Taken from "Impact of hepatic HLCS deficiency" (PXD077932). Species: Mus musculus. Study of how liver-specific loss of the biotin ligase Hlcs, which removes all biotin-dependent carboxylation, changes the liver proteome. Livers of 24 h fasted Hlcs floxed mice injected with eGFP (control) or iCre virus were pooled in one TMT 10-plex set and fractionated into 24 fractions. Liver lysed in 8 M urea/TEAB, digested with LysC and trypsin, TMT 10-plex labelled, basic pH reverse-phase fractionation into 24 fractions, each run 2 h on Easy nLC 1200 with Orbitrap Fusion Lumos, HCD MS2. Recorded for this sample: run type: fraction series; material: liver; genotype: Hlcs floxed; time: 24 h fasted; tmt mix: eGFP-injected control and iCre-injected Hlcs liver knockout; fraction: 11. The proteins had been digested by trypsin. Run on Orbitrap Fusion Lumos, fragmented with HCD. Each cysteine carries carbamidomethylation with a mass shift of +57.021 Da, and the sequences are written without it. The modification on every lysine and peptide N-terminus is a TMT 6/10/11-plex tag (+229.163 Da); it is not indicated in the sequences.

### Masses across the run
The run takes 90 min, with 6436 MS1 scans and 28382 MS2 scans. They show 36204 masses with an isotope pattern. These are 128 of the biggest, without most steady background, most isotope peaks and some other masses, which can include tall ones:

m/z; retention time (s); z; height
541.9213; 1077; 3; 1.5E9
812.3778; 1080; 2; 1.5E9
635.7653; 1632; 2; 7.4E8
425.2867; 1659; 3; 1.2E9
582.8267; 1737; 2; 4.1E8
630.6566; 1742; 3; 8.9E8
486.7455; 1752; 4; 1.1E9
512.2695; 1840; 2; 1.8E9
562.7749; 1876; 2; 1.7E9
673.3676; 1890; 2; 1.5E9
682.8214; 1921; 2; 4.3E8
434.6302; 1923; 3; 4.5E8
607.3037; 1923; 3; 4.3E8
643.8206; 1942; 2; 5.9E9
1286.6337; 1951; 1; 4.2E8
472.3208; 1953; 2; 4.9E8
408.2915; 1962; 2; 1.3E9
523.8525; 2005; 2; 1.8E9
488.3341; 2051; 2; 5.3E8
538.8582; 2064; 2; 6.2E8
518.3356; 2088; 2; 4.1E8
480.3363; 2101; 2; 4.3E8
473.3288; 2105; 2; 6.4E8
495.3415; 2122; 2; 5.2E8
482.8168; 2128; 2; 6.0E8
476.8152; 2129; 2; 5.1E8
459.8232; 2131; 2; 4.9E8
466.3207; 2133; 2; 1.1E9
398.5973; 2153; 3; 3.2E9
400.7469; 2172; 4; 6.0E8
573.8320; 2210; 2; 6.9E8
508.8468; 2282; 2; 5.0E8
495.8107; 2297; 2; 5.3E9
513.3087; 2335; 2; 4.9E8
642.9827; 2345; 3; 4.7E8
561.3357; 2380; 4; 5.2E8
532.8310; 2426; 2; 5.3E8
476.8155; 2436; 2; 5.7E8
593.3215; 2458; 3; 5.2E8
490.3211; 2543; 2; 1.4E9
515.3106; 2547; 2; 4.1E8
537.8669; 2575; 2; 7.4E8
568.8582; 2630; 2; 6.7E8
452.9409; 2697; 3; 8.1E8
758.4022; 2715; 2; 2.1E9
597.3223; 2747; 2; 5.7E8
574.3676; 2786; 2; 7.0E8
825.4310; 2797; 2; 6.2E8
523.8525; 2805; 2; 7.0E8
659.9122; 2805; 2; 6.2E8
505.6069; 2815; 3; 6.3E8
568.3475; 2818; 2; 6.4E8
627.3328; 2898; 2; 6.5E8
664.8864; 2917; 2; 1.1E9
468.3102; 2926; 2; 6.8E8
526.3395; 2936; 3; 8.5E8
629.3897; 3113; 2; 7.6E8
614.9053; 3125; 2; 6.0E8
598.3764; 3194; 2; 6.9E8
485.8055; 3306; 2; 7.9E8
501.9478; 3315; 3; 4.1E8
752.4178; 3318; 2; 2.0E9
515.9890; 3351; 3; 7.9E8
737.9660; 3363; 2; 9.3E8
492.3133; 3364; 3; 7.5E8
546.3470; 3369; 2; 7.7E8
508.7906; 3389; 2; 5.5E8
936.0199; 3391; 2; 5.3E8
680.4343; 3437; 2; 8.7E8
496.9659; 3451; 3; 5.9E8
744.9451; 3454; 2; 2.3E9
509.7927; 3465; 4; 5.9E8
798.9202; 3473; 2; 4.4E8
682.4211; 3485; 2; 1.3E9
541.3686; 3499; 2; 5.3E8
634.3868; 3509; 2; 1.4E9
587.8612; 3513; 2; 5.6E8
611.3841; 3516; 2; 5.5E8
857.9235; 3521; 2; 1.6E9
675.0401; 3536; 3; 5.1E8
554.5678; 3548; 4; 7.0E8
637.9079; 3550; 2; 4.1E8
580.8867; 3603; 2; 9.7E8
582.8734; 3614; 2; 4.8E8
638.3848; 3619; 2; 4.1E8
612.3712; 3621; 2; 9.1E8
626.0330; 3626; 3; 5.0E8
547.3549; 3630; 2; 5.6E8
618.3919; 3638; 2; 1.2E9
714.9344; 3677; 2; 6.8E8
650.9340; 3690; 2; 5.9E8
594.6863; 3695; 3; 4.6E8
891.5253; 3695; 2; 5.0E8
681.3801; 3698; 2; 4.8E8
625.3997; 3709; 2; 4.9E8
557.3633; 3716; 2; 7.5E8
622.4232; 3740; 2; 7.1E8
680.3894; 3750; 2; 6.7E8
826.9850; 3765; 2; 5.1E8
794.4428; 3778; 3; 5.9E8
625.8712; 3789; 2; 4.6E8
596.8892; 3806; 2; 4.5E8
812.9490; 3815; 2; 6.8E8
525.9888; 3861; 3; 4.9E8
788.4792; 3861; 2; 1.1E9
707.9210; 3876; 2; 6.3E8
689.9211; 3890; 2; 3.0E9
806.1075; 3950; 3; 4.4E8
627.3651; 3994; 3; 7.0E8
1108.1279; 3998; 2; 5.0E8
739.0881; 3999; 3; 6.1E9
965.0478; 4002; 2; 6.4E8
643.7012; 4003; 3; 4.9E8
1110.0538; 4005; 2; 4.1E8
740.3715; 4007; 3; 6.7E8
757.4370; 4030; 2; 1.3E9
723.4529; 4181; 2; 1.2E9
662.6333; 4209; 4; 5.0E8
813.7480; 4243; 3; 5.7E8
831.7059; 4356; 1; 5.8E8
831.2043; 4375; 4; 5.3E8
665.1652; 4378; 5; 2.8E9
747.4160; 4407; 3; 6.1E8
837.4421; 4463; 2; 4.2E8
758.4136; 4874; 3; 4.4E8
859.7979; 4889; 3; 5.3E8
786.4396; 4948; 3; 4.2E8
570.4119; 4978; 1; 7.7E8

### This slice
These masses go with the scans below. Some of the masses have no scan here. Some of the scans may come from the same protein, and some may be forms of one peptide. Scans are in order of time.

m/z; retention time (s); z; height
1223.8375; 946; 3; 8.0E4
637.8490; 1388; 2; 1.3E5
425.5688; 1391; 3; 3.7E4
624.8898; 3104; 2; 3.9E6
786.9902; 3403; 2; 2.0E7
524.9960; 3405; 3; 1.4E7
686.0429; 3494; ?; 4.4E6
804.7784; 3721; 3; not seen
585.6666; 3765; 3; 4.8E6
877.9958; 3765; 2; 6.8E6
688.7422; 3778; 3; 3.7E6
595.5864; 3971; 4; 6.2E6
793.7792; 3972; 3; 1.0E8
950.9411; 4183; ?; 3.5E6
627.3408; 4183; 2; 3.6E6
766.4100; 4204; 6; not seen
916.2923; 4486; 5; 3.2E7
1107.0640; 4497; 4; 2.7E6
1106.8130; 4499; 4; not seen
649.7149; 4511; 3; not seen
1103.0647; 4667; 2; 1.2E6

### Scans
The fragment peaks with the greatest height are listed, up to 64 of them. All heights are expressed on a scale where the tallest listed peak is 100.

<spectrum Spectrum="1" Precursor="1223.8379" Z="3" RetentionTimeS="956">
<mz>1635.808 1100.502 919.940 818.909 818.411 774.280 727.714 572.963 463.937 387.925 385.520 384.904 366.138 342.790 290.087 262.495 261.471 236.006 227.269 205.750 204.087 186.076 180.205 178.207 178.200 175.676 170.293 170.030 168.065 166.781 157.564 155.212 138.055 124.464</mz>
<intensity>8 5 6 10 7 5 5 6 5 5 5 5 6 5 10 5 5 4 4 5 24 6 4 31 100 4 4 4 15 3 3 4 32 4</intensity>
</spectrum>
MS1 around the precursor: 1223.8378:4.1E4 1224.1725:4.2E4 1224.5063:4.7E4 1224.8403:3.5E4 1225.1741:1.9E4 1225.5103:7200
Peak assignments: none made
Match: unknown

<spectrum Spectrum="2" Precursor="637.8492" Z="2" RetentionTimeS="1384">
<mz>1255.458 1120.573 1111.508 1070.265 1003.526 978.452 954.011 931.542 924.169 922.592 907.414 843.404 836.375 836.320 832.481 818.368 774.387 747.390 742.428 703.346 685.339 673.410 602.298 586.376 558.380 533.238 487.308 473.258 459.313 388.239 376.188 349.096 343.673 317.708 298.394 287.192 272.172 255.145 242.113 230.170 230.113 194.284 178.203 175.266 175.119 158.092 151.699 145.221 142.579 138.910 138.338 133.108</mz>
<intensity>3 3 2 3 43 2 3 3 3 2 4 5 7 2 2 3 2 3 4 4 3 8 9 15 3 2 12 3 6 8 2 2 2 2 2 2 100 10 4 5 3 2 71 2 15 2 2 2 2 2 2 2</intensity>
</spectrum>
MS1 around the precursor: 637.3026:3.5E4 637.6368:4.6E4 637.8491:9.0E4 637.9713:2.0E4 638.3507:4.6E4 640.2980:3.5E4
Peak assignments: 175.119 -> y1 +R, 272.172 -> y2 +P, 287.192 -> b1 +G, 388.239 -> b2 +T, 487.308 -> b3 +V, 586.376 -> b4 +V, 673.410 -> b5 +S, 1003.526 -> b8 +SQD, 158.092 -> y1-NH3, 255.145 -> y2-NH3, 742.428 -> b6-H2O, 459.313 -> a3, 558.380 -> a4, 230.170 -> cleaved tag
Match: GTVVSSQDPR - 99%
Source protein: 28S rRNA (uridine-N(3))-methyltransferase (Spout1, Q3UHX9)

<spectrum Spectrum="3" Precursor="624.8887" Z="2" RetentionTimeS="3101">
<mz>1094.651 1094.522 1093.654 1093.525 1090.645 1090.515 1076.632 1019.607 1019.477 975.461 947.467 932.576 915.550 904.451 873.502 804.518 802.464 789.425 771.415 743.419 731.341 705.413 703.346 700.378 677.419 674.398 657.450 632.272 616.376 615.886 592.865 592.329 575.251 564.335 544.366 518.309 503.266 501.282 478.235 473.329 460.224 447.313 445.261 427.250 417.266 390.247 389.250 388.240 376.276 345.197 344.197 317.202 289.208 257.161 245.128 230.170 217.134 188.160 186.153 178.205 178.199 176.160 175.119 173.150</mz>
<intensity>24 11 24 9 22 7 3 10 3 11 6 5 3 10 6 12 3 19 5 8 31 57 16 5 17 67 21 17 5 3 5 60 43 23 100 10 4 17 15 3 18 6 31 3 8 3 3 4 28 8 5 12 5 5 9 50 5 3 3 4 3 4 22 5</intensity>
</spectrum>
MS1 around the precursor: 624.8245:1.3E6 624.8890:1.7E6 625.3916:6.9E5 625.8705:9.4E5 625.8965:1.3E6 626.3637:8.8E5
Peak assignments: 376.276 -> y1 +K, 447.313 -> y2 +A, 544.366 -> y3 +P, 657.450 -> y4 +L, 804.518 -> y5 +F, 932.576 -> y6 +Q, 317.202 -> b1 +S, 445.261 -> b2 +Q, 592.329 -> b3 +F, 705.413 -> b4 +L, 802.464 -> b5 +P, 873.502 -> b6 +A, 915.550 -> y6-NH3, 427.250 -> b2-H2O, 289.208 -> a1, 417.266 -> a2, 564.335 -> a3, 677.419 -> a4, 615.886 -> prec-H2O^2, 616.376 -> prec-NH3^2, 230.170 -> cleaved tag
Match: SQFLPAK - 99%
Source protein: THUMP domain-containing protein 1 (Thumpd1, Q99J36)

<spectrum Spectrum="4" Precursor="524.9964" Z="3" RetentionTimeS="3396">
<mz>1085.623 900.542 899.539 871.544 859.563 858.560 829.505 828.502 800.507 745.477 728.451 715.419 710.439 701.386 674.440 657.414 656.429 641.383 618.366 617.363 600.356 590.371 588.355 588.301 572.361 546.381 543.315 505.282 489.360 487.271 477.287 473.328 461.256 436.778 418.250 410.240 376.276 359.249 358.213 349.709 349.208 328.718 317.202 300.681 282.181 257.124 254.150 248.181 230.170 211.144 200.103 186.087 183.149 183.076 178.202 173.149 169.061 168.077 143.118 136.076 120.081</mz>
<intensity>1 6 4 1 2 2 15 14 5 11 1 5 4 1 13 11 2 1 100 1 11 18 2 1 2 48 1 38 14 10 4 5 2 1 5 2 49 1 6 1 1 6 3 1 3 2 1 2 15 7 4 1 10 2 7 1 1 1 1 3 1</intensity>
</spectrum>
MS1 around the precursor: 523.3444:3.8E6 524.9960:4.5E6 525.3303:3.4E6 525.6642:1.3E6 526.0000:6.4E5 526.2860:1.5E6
Peak assignments: 376.276 -> y1 +K, 489.360 -> y2 +I, 546.381 -> y3 +G, 674.440 -> y4 +Q, 745.477 -> y5 +A, 858.560 -> y6 +L, 317.202 -> b1 +S, 418.250 -> b2 +T, 505.282 -> b3 +S, 618.366 -> b4 +L, 715.419 -> b5 +P, 828.502 -> b6 +L, 899.539 -> b7 +A, 359.249 -> y1-NH3, 656.429 -> y4-H2O, 657.414 -> y4-NH3, 728.451 -> y5-NH3, 487.271 -> b3-H2O, 600.356 -> b4-H2O, 477.287 -> a3, 590.371 -> a4, 800.507 -> a6, 871.544 -> a7, 183.149 -> internal LP-CO, 186.087 -> internal QG, 200.103 -> internal AQ, 211.144 -> internal LP, 257.124 -> internal AQG, 282.181 -> internal PLA, 410.240 -> internal PLAQ, 230.170 -> cleaved tag
Match: STSLPLAQGIK - 99%
Source protein: Alpha-aminoadipic semialdehyde dehydrogenase (Aldh7a1, Q9DBF1)

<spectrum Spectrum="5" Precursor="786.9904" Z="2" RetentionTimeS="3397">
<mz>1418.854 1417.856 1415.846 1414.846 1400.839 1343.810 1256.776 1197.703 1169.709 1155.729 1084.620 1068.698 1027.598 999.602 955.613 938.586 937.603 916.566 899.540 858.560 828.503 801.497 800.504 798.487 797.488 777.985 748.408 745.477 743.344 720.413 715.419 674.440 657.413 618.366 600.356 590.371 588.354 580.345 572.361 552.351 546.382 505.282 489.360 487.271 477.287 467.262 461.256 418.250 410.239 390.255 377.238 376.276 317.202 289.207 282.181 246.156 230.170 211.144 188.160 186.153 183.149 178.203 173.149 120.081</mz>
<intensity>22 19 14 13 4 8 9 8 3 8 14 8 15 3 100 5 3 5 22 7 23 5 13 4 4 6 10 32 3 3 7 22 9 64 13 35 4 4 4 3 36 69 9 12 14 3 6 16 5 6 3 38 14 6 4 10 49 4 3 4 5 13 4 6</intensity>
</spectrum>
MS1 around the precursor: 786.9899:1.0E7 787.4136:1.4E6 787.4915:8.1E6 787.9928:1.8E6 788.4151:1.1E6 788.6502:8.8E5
Same neutral mass as scan 4, in a different charge state and at about the same time. Shared peaks include that scan's b6, b7, y1, y2, y3, y4, y5 and y6.
Peak assignments: 376.276 -> y1 +K, 489.360 -> y2 +I, 546.382 -> y3 +G, 674.440 -> y4 +Q, 745.477 -> y5 +A, 858.560 -> y6 +L, 955.613 -> y7 +P, 1068.698 -> y8 +L, 1155.729 -> y9 +S, 1256.776 -> y10 +T, 317.202 -> b1 +S, 418.250 -> b2 +T, 505.282 -> b3 +S, 618.366 -> b4 +L, 715.419 -> b5 +P, 828.503 -> b6 +L, 899.540 -> b7 +A, 1027.598 -> b8 +Q, 1084.620 -> b9 +G, 1197.703 -> b10 +I, 657.413 -> y4-NH3, 938.586 -> y7-NH3, 487.271 -> b3-H2O, 600.356 -> b4-H2O, 289.207 -> a1, 390.255 -> a2, 477.287 -> a3, 590.371 -> a4, 800.504 -> a6, 999.602 -> a8, 1169.709 -> a10, 777.985 -> prec-H2O^2, 183.149 -> internal LP-CO, 211.144 -> internal LP, 282.181 -> internal PLA, 410.239 -> internal PLAQ, 467.262 -> internal PLAQG, 580.345 -> internal PLAQGI, 230.170 -> cleaved tag
Match: STSLPLAQGIK - 99%
Source protein: Alpha-aminoadipic semialdehyde dehydrogenase (Aldh7a1, Q9DBF1)

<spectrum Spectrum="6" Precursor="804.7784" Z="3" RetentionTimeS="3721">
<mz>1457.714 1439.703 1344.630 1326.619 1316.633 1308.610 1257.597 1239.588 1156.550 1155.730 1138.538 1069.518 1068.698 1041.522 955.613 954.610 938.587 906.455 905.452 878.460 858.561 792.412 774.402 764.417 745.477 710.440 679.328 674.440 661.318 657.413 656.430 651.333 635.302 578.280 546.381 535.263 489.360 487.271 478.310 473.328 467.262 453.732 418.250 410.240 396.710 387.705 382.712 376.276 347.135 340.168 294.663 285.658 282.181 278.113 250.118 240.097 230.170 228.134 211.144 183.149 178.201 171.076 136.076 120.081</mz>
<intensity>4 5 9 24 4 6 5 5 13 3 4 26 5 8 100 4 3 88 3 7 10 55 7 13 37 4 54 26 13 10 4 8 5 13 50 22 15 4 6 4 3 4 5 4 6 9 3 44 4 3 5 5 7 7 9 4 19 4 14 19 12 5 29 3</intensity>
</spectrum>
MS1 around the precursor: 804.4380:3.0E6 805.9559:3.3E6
Compared with scan 4, this peptide measures about 839.35 Da heavier. Shared peaks include scan 4's b2, y1, y2, y3, y4, y5 and y6. Shifted by that mass: scan 4's b1 to 1156.550 (b8 here), b3 to 1344.630 (b10 here), b4 to 1457.714 (b11 here).
Peak assignments: 376.276 -> y1 +K, 489.360 -> y2 +I, 546.381 -> y3 +G, 674.440 -> y4 +Q, 745.477 -> y5 +A, 858.561 -> y6 +L, 955.613 -> y7 +P, 478.310 -> y7^2, 1068.698 -> y8 +L, 1155.730 -> y9 +S, 418.250 -> b2 +ST, 578.280 -> b3 +C, 679.328 -> b4 +T, 792.412 -> b5 +I, 906.455 -> b6 +N, 1069.518 -> b7 +Y, 1156.550 -> b8 +S, 1257.597 -> b9 +T, 1344.630 -> b10 +S, 1457.714 -> b11 +L, 656.430 -> y4-H2O, 657.413 -> y4-NH3, 938.587 -> y7-NH3, 661.318 -> b4-H2O, 774.402 -> b5-H2O, 1138.538 -> b8-H2O, 1239.588 -> b9-H2O, 1326.619 -> b10-H2O, 1439.703 -> b11-H2O, 651.333 -> a4, 764.417 -> a5, 878.460 -> a6, 1041.522 -> a7, 1316.633 -> a10, 183.149 -> internal LP-CO, 211.144 -> internal LP, 228.134 -> internal IN, 250.118 -> internal NY-CO, 278.113 -> internal NY, 282.181 -> internal PLA, 410.240 -> internal PLAQ, 467.262 -> internal PLAQG, 136.076 -> Imm-Y, 230.170 -> cleaved tag
Match: STCTINYSTSLPLAQGIK - 99%
Source protein: Alpha-aminoadipic semialdehyde dehydrogenase (Aldh7a1, Q9DBF1)

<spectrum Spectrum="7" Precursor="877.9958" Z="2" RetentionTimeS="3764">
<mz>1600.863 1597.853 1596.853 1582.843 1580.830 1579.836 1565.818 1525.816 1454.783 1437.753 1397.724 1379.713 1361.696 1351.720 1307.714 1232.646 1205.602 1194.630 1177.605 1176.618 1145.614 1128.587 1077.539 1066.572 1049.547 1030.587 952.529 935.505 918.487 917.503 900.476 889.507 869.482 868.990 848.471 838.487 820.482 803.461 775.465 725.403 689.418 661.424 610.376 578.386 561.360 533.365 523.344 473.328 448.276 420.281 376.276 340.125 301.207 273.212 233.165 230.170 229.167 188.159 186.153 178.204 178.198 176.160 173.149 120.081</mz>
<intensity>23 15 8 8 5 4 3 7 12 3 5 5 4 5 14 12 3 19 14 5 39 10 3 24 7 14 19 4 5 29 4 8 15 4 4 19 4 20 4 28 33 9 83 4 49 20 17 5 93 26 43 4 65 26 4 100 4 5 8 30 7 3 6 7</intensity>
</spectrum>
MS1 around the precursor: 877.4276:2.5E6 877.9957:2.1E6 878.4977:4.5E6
Peak assignments: 376.276 -> y1 +K, 523.344 -> y2 +F, 610.376 -> y3 +S, 725.403 -> y4 +D, 838.487 -> y5 +L, 952.529 -> y6 +N, 1066.572 -> y7 +N, 1194.630 -> y8 +Q, 1307.714 -> y9 +I, 1454.783 -> y10 +F, 301.207 -> b1 +A, 448.276 -> b2 +F, 561.360 -> b3 +I, 689.418 -> b4 +Q, 803.461 -> b5 +N, 917.503 -> b6 +N, 1030.587 -> b7 +L, 1145.614 -> b8 +D, 1232.646 -> b9 +S, 1379.713 -> b10 +F, 820.482 -> y5-H2O, 935.505 -> y6-NH3, 1049.547 -> y7-NH3, 1176.618 -> y8-H2O, 1177.605 -> y8-NH3, 1437.753 -> y10-NH3, 900.476 -> b6-NH3, 1128.587 -> b8-NH3, 1361.696 -> b10-H2O, 273.212 -> a1, 420.281 -> a2, 533.365 -> a3, 661.424 -> a4, 775.465 -> a5, 889.507 -> a6, 1351.720 -> a10, 868.990 -> prec-H2O^2, 869.482 -> prec-NH3^2, 120.081 -> Imm-F, 230.170 -> cleaved tag
Match: AFIQNNLDSFK - 99%
Source protein: Cytochrome P450 7A1 (Cyp7a1, Q64505)

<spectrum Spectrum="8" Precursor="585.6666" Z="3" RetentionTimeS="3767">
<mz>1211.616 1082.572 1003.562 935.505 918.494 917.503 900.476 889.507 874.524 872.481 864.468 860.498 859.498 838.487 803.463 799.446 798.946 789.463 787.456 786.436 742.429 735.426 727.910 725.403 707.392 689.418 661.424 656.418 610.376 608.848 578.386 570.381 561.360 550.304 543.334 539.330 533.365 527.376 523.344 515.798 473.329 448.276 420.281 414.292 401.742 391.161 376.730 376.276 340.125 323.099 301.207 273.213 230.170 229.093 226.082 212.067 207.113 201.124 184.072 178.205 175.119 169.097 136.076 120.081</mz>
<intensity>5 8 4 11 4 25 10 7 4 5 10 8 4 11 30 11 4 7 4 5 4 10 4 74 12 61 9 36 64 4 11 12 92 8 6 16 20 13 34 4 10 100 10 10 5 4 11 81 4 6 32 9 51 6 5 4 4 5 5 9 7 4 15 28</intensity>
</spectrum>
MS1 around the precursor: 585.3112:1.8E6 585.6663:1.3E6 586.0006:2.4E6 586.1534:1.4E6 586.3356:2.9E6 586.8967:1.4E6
The same neutral mass as scan 7, at another charge and at about the same time. Shared peaks include scan 7's b4, b5, b6, y1, y2, y3, y4 and y5.
Peak assignments: 376.276 -> y1 +K, 523.344 -> y2 +F, 610.376 -> y3 +S, 725.403 -> y4 +D, 838.487 -> y5 +L, 301.207 -> b1 +A, 448.276 -> b2 +F, 561.360 -> b3 +I, 689.418 -> b4 +Q, 803.463 -> b5 +N, 917.503 -> b6 +N, 707.392 -> y4-H2O, 935.505 -> y6-NH3, 786.436 -> b5-NH3, 900.476 -> b6-NH3, 273.213 -> a1, 420.281 -> a2, 533.365 -> a3, 661.424 -> a4, 889.507 -> a6, 229.093 -> internal NN, 120.081 -> Imm-F, 230.170 -> cleaved tag
Match: AFIQNNLDSFK - 99%
Source protein: Cytochrome P450 7A1 (Cyp7a1, Q64505)

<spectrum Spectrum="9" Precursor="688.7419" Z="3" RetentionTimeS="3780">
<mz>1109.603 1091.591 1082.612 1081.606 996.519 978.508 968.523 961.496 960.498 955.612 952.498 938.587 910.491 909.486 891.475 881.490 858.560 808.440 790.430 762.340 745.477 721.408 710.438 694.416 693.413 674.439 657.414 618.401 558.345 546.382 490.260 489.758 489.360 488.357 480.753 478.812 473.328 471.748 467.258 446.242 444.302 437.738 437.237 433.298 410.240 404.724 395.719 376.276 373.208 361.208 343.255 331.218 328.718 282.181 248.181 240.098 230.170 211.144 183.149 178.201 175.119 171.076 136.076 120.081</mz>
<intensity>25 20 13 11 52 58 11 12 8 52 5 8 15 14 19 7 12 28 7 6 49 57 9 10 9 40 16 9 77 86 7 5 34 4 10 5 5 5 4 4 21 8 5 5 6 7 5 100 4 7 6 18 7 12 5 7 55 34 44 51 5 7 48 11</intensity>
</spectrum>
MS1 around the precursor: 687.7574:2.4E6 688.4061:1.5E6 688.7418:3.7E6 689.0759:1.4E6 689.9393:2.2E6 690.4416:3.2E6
Compared with scan 6, the neutral mass is about 348.11 Da lighter. Shared peaks include scan 6's y1, y2, y3, y4, y5, y6 and y7. Shifted by that mass: scan 6's b4 to 331.218 (b1 here), b5 to 444.302 (b2 here), b6 to 558.345 (b3 here), b7 to 721.408 (b4 here), b8 to 808.440 (b5 here).
Peak assignments: 376.276 -> y1 +K, 489.360 -> y2 +I, 546.382 -> y3 +G, 674.439 -> y4 +Q, 745.477 -> y5 +A, 858.560 -> y6 +L, 955.612 -> y7 +P, 331.218 -> b1 +T, 444.302 -> b2 +I, 558.345 -> b3 +N, 721.408 -> b4 +Y, 808.440 -> b5 +S, 909.486 -> b6 +T, 996.519 -> b7 +S, 1109.603 -> b8 +L, 657.414 -> y4-NH3, 938.587 -> y7-NH3, 790.430 -> b5-H2O, 891.475 -> b6-H2O, 978.508 -> b7-H2O, 1091.591 -> b8-H2O, 693.413 -> a4, 881.490 -> a6, 968.523 -> a7, 1081.606 -> a8, 183.149 -> internal LP-CO, 211.144 -> internal LP, 282.181 -> internal PLA, 410.240 -> internal PLAQ, 467.258 -> internal PLAQG, 136.076 -> Imm-Y, 230.170 -> cleaved tag, 910.491 -> b6 13C, 1082.612 -> a8 13C
Match: TINYSTSLPLAQGIK - 99%
Source protein: Alpha-aminoadipic semialdehyde dehydrogenase (Aldh7a1, Q9DBF1)

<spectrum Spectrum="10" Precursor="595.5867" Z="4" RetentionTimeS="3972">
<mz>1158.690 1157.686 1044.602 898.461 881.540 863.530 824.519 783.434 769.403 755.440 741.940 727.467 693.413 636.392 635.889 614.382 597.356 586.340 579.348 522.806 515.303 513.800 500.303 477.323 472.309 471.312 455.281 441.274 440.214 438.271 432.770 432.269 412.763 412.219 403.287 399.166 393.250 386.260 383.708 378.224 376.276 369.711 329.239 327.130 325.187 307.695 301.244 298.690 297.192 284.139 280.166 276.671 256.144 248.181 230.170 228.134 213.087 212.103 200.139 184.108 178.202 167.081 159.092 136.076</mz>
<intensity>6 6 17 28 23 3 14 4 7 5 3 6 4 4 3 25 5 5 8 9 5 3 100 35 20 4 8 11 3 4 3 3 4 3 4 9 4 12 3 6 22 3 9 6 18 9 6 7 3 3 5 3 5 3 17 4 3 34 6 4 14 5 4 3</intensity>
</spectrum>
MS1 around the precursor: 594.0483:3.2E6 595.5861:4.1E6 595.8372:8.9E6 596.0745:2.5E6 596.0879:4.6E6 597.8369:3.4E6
Peak assignments: 376.276 -> y1 +K, 477.323 -> y2 +T, 614.382 -> y3 +H, 307.695 -> y3^2, 727.467 -> y4 +L, 824.519 -> y5 +P, 412.763 -> y5^2, 881.540 -> y6 +G, 441.274 -> y6^2, 1044.602 -> y7 +Y, 522.806 -> y7^2, 1157.686 -> y8 +L, 579.348 -> y8^2, 635.889 -> y9^2 +I, 329.239 -> b1 +V, 386.260 -> b2 +G, 500.303 -> b3 +N, 597.356 -> b4 +P, 783.434 -> b5 +W, 898.461 -> b6 +D, 298.690 -> y3-H2O^2, 863.530 -> y6-H2O, 432.269 -> y6-H2O^2, 513.800 -> y7-H2O^2, 301.244 -> a1, 472.309 -> a3, 755.440 -> a5, 184.108 -> internal NP-CO, 200.139 -> internal NI-CO, 212.103 -> internal NP, 213.087 -> internal DP, 228.134 -> internal NI, 256.144 -> internal PW-CO, 284.139 -> internal PW, 325.187 -> internal PNI, 327.130 -> internal DPN, 399.166 -> internal PWD, 438.271 -> internal PNIL, 440.214 -> internal DPNI, 136.076 -> Imm-Y, 159.092 -> Imm-W, 230.170 -> cleaved tag, 432.770 -> y6-H2O^2 13C, 636.392 -> y9^2 13C, 1158.690 -> y8 13C
Match: VGNPWDPNILYGPLHTK - 99%
Source protein: Alpha-aminoadipic semialdehyde dehydrogenase (Aldh7a1, Q9DBF1)

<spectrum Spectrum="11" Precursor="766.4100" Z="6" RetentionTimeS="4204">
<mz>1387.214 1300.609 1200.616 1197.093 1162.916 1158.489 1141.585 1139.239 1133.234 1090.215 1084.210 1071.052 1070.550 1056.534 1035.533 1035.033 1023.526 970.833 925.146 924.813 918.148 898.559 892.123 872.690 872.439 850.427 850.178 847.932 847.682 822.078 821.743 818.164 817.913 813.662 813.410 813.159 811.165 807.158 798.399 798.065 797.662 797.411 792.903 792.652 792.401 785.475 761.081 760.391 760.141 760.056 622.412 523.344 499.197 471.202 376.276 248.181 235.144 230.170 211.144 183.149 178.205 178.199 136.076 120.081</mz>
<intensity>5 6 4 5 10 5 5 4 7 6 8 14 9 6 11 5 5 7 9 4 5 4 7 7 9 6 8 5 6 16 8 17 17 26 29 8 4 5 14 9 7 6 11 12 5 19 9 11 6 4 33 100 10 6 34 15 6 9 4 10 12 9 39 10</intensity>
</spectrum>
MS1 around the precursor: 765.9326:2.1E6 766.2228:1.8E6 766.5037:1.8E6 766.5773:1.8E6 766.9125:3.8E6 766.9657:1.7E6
Peak assignments: 376.276 -> y1 +K, 523.344 -> y2 +F, 622.412 -> y3 +V, 785.475 -> y4 +Y, 898.559 -> y5 +L, 1035.033 -> b17^2, 1070.550 -> b18^2 +A, 798.065 -> b20^3 +HD, 821.743 -> b21^3 +A, 924.813 -> b24^3 +PIV, 120.081 -> Imm-F, 136.076 -> Imm-Y, 230.170 -> cleaved tag, 798.399 -> b20^3 13C, 822.078 -> b21^3 13C, 925.146 -> b24^3 13C, 1035.533 -> b17^2 13C, 1071.052 -> b18^2 13C
Match: VM(+15.99)DHPGNYVEPTIVTGLAHDAPIVHQETFAPILYVFK - 90%
Source protein: Alpha-aminoadipic semialdehyde dehydrogenase (Aldh7a1, Q9DBF1)

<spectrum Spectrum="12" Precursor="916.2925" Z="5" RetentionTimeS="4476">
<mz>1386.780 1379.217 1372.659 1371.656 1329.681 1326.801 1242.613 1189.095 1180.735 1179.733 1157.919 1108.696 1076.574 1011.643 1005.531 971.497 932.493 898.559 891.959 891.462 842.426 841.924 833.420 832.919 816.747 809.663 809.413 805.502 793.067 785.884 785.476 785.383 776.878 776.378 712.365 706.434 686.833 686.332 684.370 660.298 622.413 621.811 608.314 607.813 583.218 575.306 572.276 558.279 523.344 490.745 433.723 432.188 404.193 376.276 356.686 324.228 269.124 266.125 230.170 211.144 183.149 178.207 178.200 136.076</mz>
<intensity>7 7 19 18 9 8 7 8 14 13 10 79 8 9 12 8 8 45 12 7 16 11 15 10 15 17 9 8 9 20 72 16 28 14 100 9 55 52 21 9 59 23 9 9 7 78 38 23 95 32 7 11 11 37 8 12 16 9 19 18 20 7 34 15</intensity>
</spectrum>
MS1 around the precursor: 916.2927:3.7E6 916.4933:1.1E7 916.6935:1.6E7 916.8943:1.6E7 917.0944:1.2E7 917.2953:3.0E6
Against scan 11, the neutral mass is about 15.99 Da lighter. Recurring here: that scan's y1, y2, y3, y4 and y5.
Peak assignments: 376.276 -> y1 +K, 523.344 -> y2 +F, 622.413 -> y3 +V, 785.476 -> y4 +Y, 898.559 -> y5 +L, 1011.643 -> y6 +I, 1108.696 -> y7 +P, 1179.733 -> y8 +A, 1326.801 -> y9 +F, 575.306 -> b3 +VMD, 712.365 -> b4 +H, 356.686 -> b4^2, 809.413 -> b5 +P, 433.723 -> b6^2 +G, 490.745 -> b7^2 +N, 572.276 -> b8^2 +Y, 1242.613 -> b9 +V, 621.811 -> b9^2, 1371.656 -> b10 +E, 686.332 -> b10^2, 785.383 -> b12^2 +PT, 841.924 -> b13^2 +I, 891.462 -> b14^2 +V, 776.378 -> b12-H2O^2, 832.919 -> b13-H2O^2, 684.370 -> a4, 183.149 -> internal PI-CO, 211.144 -> internal PI, 266.125 -> internal HQ, 269.124 -> internal PGN, 324.228 -> internal PIL, 432.188 -> internal PGNY, 660.298 -> internal PGNYVE, 136.076 -> Imm-Y, 230.170 -> cleaved tag, 686.833 -> b10^2 13C, 785.884 -> b12^2 13C, 833.420 -> b13-H2O^2 13C, 842.426 -> b13^2 13C, 891.959 -> b14^2 13C, 1180.735 -> y8 13C, 1372.659 -> b10 13C
Match: VMDHPGNYVEPTIVTGLAHDAPIVHQETFAPILYVFK - 99%
Source protein: Alpha-aminoadipic semialdehyde dehydrogenase (Aldh7a1, Q9DBF1)

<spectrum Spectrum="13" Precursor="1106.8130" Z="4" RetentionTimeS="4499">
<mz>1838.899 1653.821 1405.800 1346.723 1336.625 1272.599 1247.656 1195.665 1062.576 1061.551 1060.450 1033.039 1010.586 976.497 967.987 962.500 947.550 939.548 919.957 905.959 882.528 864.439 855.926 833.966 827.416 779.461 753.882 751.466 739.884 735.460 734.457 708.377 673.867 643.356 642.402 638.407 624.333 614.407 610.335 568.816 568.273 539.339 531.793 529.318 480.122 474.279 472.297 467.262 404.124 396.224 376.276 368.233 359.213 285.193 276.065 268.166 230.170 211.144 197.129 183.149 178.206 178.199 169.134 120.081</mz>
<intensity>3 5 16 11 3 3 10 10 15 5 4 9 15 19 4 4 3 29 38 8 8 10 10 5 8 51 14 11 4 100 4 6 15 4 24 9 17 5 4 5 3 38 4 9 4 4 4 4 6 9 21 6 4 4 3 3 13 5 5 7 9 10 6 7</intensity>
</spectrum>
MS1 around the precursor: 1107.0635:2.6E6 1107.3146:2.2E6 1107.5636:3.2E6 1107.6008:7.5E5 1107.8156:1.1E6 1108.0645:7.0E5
Peak assignments: 376.276 -> y1 +K, 539.339 -> y2 +Y, 638.407 -> y3 +V, 735.460 -> y4 +P, 368.233 -> y4^2, 882.528 -> y5 +F, 939.548 -> y6 +G, 1010.586 -> y7 +A, 1195.665 -> y9 +GQ, 1405.800 -> y11 +PL, 359.213 -> b1 +E, 472.297 -> b2 +I, 529.318 -> b3 +G, 642.402 -> b4 +L, 779.461 -> b5 +H, 947.550 -> b7 +PA, 474.279 -> b7^2, 1062.576 -> b8 +D, 531.793 -> b8^2, 1247.656 -> b10 +GQ, 624.333 -> b10^2, 1346.723 -> b11 +V, 673.867 -> b11^2, 753.882 -> b12^2 +C, 1653.821 -> b13 +F, 827.416 -> b13^2, 855.926 -> b14^2 +G, 1838.899 -> b15 +Q, 919.957 -> b15^2, 976.497 -> b16^2 +L, 1033.039 -> b17^2 +L, 1061.551 -> b18^2 +G, 1272.599 -> b21^2 +M(+15.99)CD, 1336.625 -> b22^2 +Q, 967.987 -> b16-NH3^2, 614.407 -> a4, 751.466 -> a5, 169.134 -> internal PV-CO, 183.149 -> internal PL-CO, 197.129 -> internal PV, 211.144 -> internal PL, 268.166 -> internal PLG, 276.065 -> internal CD, 396.224 -> internal PLGQ, 404.124 -> internal CDQ, 467.262 -> internal PLGQA, 480.122 -> internal GM(+15.99)CD, 568.273 -> internal PADGQV, 120.081 -> Imm-F, 230.170 -> cleaved tag
Match: EIGLHPADGQVCFGQLLGM(+15.99)CDQISFPLGQAGFPVYK - 99%
Source protein: Proline dehydrogenase 1, mitochondrial (Prodh, Q9WU79)

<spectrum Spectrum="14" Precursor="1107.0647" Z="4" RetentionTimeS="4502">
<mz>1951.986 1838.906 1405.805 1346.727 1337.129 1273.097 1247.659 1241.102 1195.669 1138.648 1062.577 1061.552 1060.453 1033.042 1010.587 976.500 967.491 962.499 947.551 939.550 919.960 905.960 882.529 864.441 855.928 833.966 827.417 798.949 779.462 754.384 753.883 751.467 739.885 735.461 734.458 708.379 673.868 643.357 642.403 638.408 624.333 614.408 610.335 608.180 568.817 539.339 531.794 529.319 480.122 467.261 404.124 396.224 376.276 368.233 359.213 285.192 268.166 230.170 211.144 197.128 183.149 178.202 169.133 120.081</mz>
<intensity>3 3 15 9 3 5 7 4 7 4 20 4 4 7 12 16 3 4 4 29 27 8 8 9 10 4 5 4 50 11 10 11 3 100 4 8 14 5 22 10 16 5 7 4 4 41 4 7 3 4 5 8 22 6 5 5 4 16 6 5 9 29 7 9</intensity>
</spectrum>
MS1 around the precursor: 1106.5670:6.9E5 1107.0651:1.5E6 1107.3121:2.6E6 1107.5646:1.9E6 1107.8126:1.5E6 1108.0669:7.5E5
Peak assignments: 376.276 -> y1 +K, 539.339 -> y2 +Y, 638.408 -> y3 +V, 735.461 -> y4 +P, 368.233 -> y4^2, 882.529 -> y5 +F, 939.550 -> y6 +G, 1010.587 -> y7 +A, 1138.648 -> y8 +Q, 1195.669 -> y9 +G, 1405.805 -> y11 +PL, 359.213 -> b1 +E, 529.319 -> b3 +IG, 642.403 -> b4 +L, 779.462 -> b5 +H, 947.551 -> b7 +PA, 1062.577 -> b8 +D, 531.794 -> b8^2, 1247.659 -> b10 +GQ, 624.333 -> b10^2, 1346.727 -> b11 +V, 673.868 -> b11^2, 753.883 -> b12^2 +C, 827.417 -> b13^2 +F, 855.928 -> b14^2 +G, 1838.906 -> b15 +Q, 919.960 -> b15^2, 1951.986 -> b16 +L, 976.500 -> b16^2, 1033.042 -> b17^2 +L, 1061.552 -> b18^2 +G, 967.491 -> b16-H2O^2, 614.408 -> a4, 751.467 -> a5, 169.133 -> internal PV-CO, 183.149 -> internal PL-CO, 197.128 -> internal PV, 211.144 -> internal PL, 268.166 -> internal PLG, 396.224 -> internal PLGQ, 404.124 -> internal CDQ, 467.261 -> internal PLGQA, 480.122 -> internal GM(+15.99)CD, 120.081 -> Imm-F, 230.170 -> cleaved tag, 754.384 -> b12^2 13C
Match: EIGLHPADGQVCFGQLLGM(+15.99)CDQISFPLGQAGFPVYK selected as M+1 - 98%
Source protein: Proline dehydrogenase 1, mitochondrial (Prodh, Q9WU79)

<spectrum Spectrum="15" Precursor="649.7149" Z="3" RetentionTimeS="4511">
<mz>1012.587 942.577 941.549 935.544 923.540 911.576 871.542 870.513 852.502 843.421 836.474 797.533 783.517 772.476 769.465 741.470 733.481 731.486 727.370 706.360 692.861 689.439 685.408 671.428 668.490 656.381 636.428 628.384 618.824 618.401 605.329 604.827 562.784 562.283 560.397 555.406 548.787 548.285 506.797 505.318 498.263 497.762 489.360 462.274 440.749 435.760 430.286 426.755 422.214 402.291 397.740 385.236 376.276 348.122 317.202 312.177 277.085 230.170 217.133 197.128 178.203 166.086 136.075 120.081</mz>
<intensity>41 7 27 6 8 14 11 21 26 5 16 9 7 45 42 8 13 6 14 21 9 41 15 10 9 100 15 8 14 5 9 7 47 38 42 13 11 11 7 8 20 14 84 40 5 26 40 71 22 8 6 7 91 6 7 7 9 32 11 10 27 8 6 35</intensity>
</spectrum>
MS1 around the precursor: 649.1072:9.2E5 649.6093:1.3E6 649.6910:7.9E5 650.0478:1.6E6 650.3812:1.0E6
Peak assignments: 376.276 -> y1 +K, 489.360 -> y2 +L, 560.397 -> y3 +A, 689.439 -> y4 +E, 836.474 -> y5 +M(+15.99), 935.544 -> y6 +V, 317.202 -> b1 +S, 430.286 -> b2 +L, 656.381 -> b4 +PE, 769.465 -> b5 +I, 870.513 -> b6 +T, 941.549 -> b7 +A, 1012.587 -> b8 +A, 671.428 -> y4-H2O, 772.476 -> y5-CH4SO, 871.542 -> y6-CH4SO, 942.577 -> y7-CH4SO, 852.502 -> b6-H2O, 923.540 -> b7-H2O, 402.291 -> a2, 628.384 -> a4, 741.470 -> a5, 277.085 -> internal M(+15.99)E, 348.122 -> internal M(+15.99)EA, 230.170 -> cleaved tag
Match: SLPEITAAVM(+15.99)EALK - 99%
Source protein: Probable gluconokinase (Idnk, Q8R0J8)

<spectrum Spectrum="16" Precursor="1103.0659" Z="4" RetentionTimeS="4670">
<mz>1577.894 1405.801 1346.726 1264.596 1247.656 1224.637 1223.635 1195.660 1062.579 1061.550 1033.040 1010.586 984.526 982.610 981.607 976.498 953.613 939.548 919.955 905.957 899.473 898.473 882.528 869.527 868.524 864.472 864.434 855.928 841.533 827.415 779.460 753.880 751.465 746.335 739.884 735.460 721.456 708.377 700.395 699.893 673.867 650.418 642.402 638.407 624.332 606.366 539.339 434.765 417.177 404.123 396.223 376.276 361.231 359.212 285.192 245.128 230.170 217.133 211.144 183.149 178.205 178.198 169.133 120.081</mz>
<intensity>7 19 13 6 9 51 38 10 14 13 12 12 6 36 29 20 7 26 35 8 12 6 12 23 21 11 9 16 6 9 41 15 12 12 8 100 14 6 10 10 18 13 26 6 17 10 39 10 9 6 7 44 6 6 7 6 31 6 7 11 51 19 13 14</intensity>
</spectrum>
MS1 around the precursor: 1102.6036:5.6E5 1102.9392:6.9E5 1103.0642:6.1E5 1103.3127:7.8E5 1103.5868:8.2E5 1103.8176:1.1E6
Peak assignments: 376.276 -> y1 +K, 539.339 -> y2 +Y, 638.407 -> y3 +V, 735.460 -> y4 +P, 882.528 -> y5 +F, 939.548 -> y6 +G, 1010.586 -> y7 +A, 1195.660 -> y9 +GQ, 1405.801 -> y11 +PL, 359.212 -> b1 +E, 642.402 -> b4 +IGL, 779.460 -> b5 +H, 1062.579 -> b8 +PAD, 1247.656 -> b10 +GQ, 624.332 -> b10^2, 1346.726 -> b11 +V, 673.867 -> b11^2, 753.880 -> b12^2 +C, 827.415 -> b13^2 +F, 855.928 -> b14^2 +G, 919.955 -> b15^2 +Q, 976.498 -> b16^2 +L, 1033.040 -> b17^2 +L, 1061.550 -> b18^2 +G, 1264.596 -> b21^2 +MCD, 751.465 -> a5, 183.149 -> internal PL-CO, 211.144 -> internal PL, 217.133 -> internal FP-CO, 245.128 -> internal FP, 396.223 -> internal PLGQ, 404.123 -> internal CDQ, 120.081 -> Imm-F, 230.170 -> cleaved tag
Match: EIGLHPADGQVCFGQLLGMCDQISFPLGQAGFPVYK selected as M+1 - 99%
Source protein: Proline dehydrogenase 1, mitochondrial (Prodh, Q9WU79)

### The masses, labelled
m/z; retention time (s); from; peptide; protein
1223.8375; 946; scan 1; unlabelled; -
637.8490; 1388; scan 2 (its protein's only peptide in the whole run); GTVVSSQDPR; Spout1 (rests on one peptide)
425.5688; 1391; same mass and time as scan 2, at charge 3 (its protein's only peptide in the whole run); GTVVSSQDPR; Spout1 (rests on one peptide)
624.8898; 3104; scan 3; SQFLPAK; Thumpd1
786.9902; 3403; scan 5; STSLPLAQGIK; Aldh7a1
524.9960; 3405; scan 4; STSLPLAQGIK; Aldh7a1
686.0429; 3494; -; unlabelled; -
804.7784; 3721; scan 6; STCTINYSTSLPLAQGIK; Aldh7a1
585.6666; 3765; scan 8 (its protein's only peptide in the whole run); AFIQNNLDSFK; Cyp7a1 (rests on one peptide)
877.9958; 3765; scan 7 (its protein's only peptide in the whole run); AFIQNNLDSFK; Cyp7a1 (rests on one peptide)
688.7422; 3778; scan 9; TINYSTSLPLAQGIK; Aldh7a1
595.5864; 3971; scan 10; VGNPWDPNILYGPLHTK; Aldh7a1
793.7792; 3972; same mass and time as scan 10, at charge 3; VGNPWDPNILYGPLHTK; Aldh7a1
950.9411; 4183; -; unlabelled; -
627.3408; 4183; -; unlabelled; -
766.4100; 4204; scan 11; VM(+15.99)DHPGNYVEPTIVTGLAHDAPIVHQETFAPILYVFK; Aldh7a1
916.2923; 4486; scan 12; VMDHPGNYVEPTIVTGLAHDAPIVHQETFAPILYVFK; Aldh7a1
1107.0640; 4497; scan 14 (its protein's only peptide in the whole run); EIGLHPADGQVCFGQLLGM(+15.99)CDQISFPLGQAGFPVYK selected as M+1; Prodh (rests on one peptide)
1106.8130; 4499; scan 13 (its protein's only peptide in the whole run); EIGLHPADGQVCFGQLLGM(+15.99)CDQISFPLGQAGFPVYK; Prodh (rests on one peptide)
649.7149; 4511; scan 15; SLPEITAAVM(+15.99)EALK; Idnk
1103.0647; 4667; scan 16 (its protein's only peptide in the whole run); EIGLHPADGQVCFGQLLGMCDQISFPLGQAGFPVYK selected as M+1; Prodh (rests on one peptide)

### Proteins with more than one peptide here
- Scans 4, 5, 6, 9, 10, 11 and 12: 5 peptides of Alpha-aminoadipic semialdehyde dehydrogenase (Aldh7a1, Q9DBF1). These scans cover residues 359-375, 401-437 and 520-537 of its 539 residues.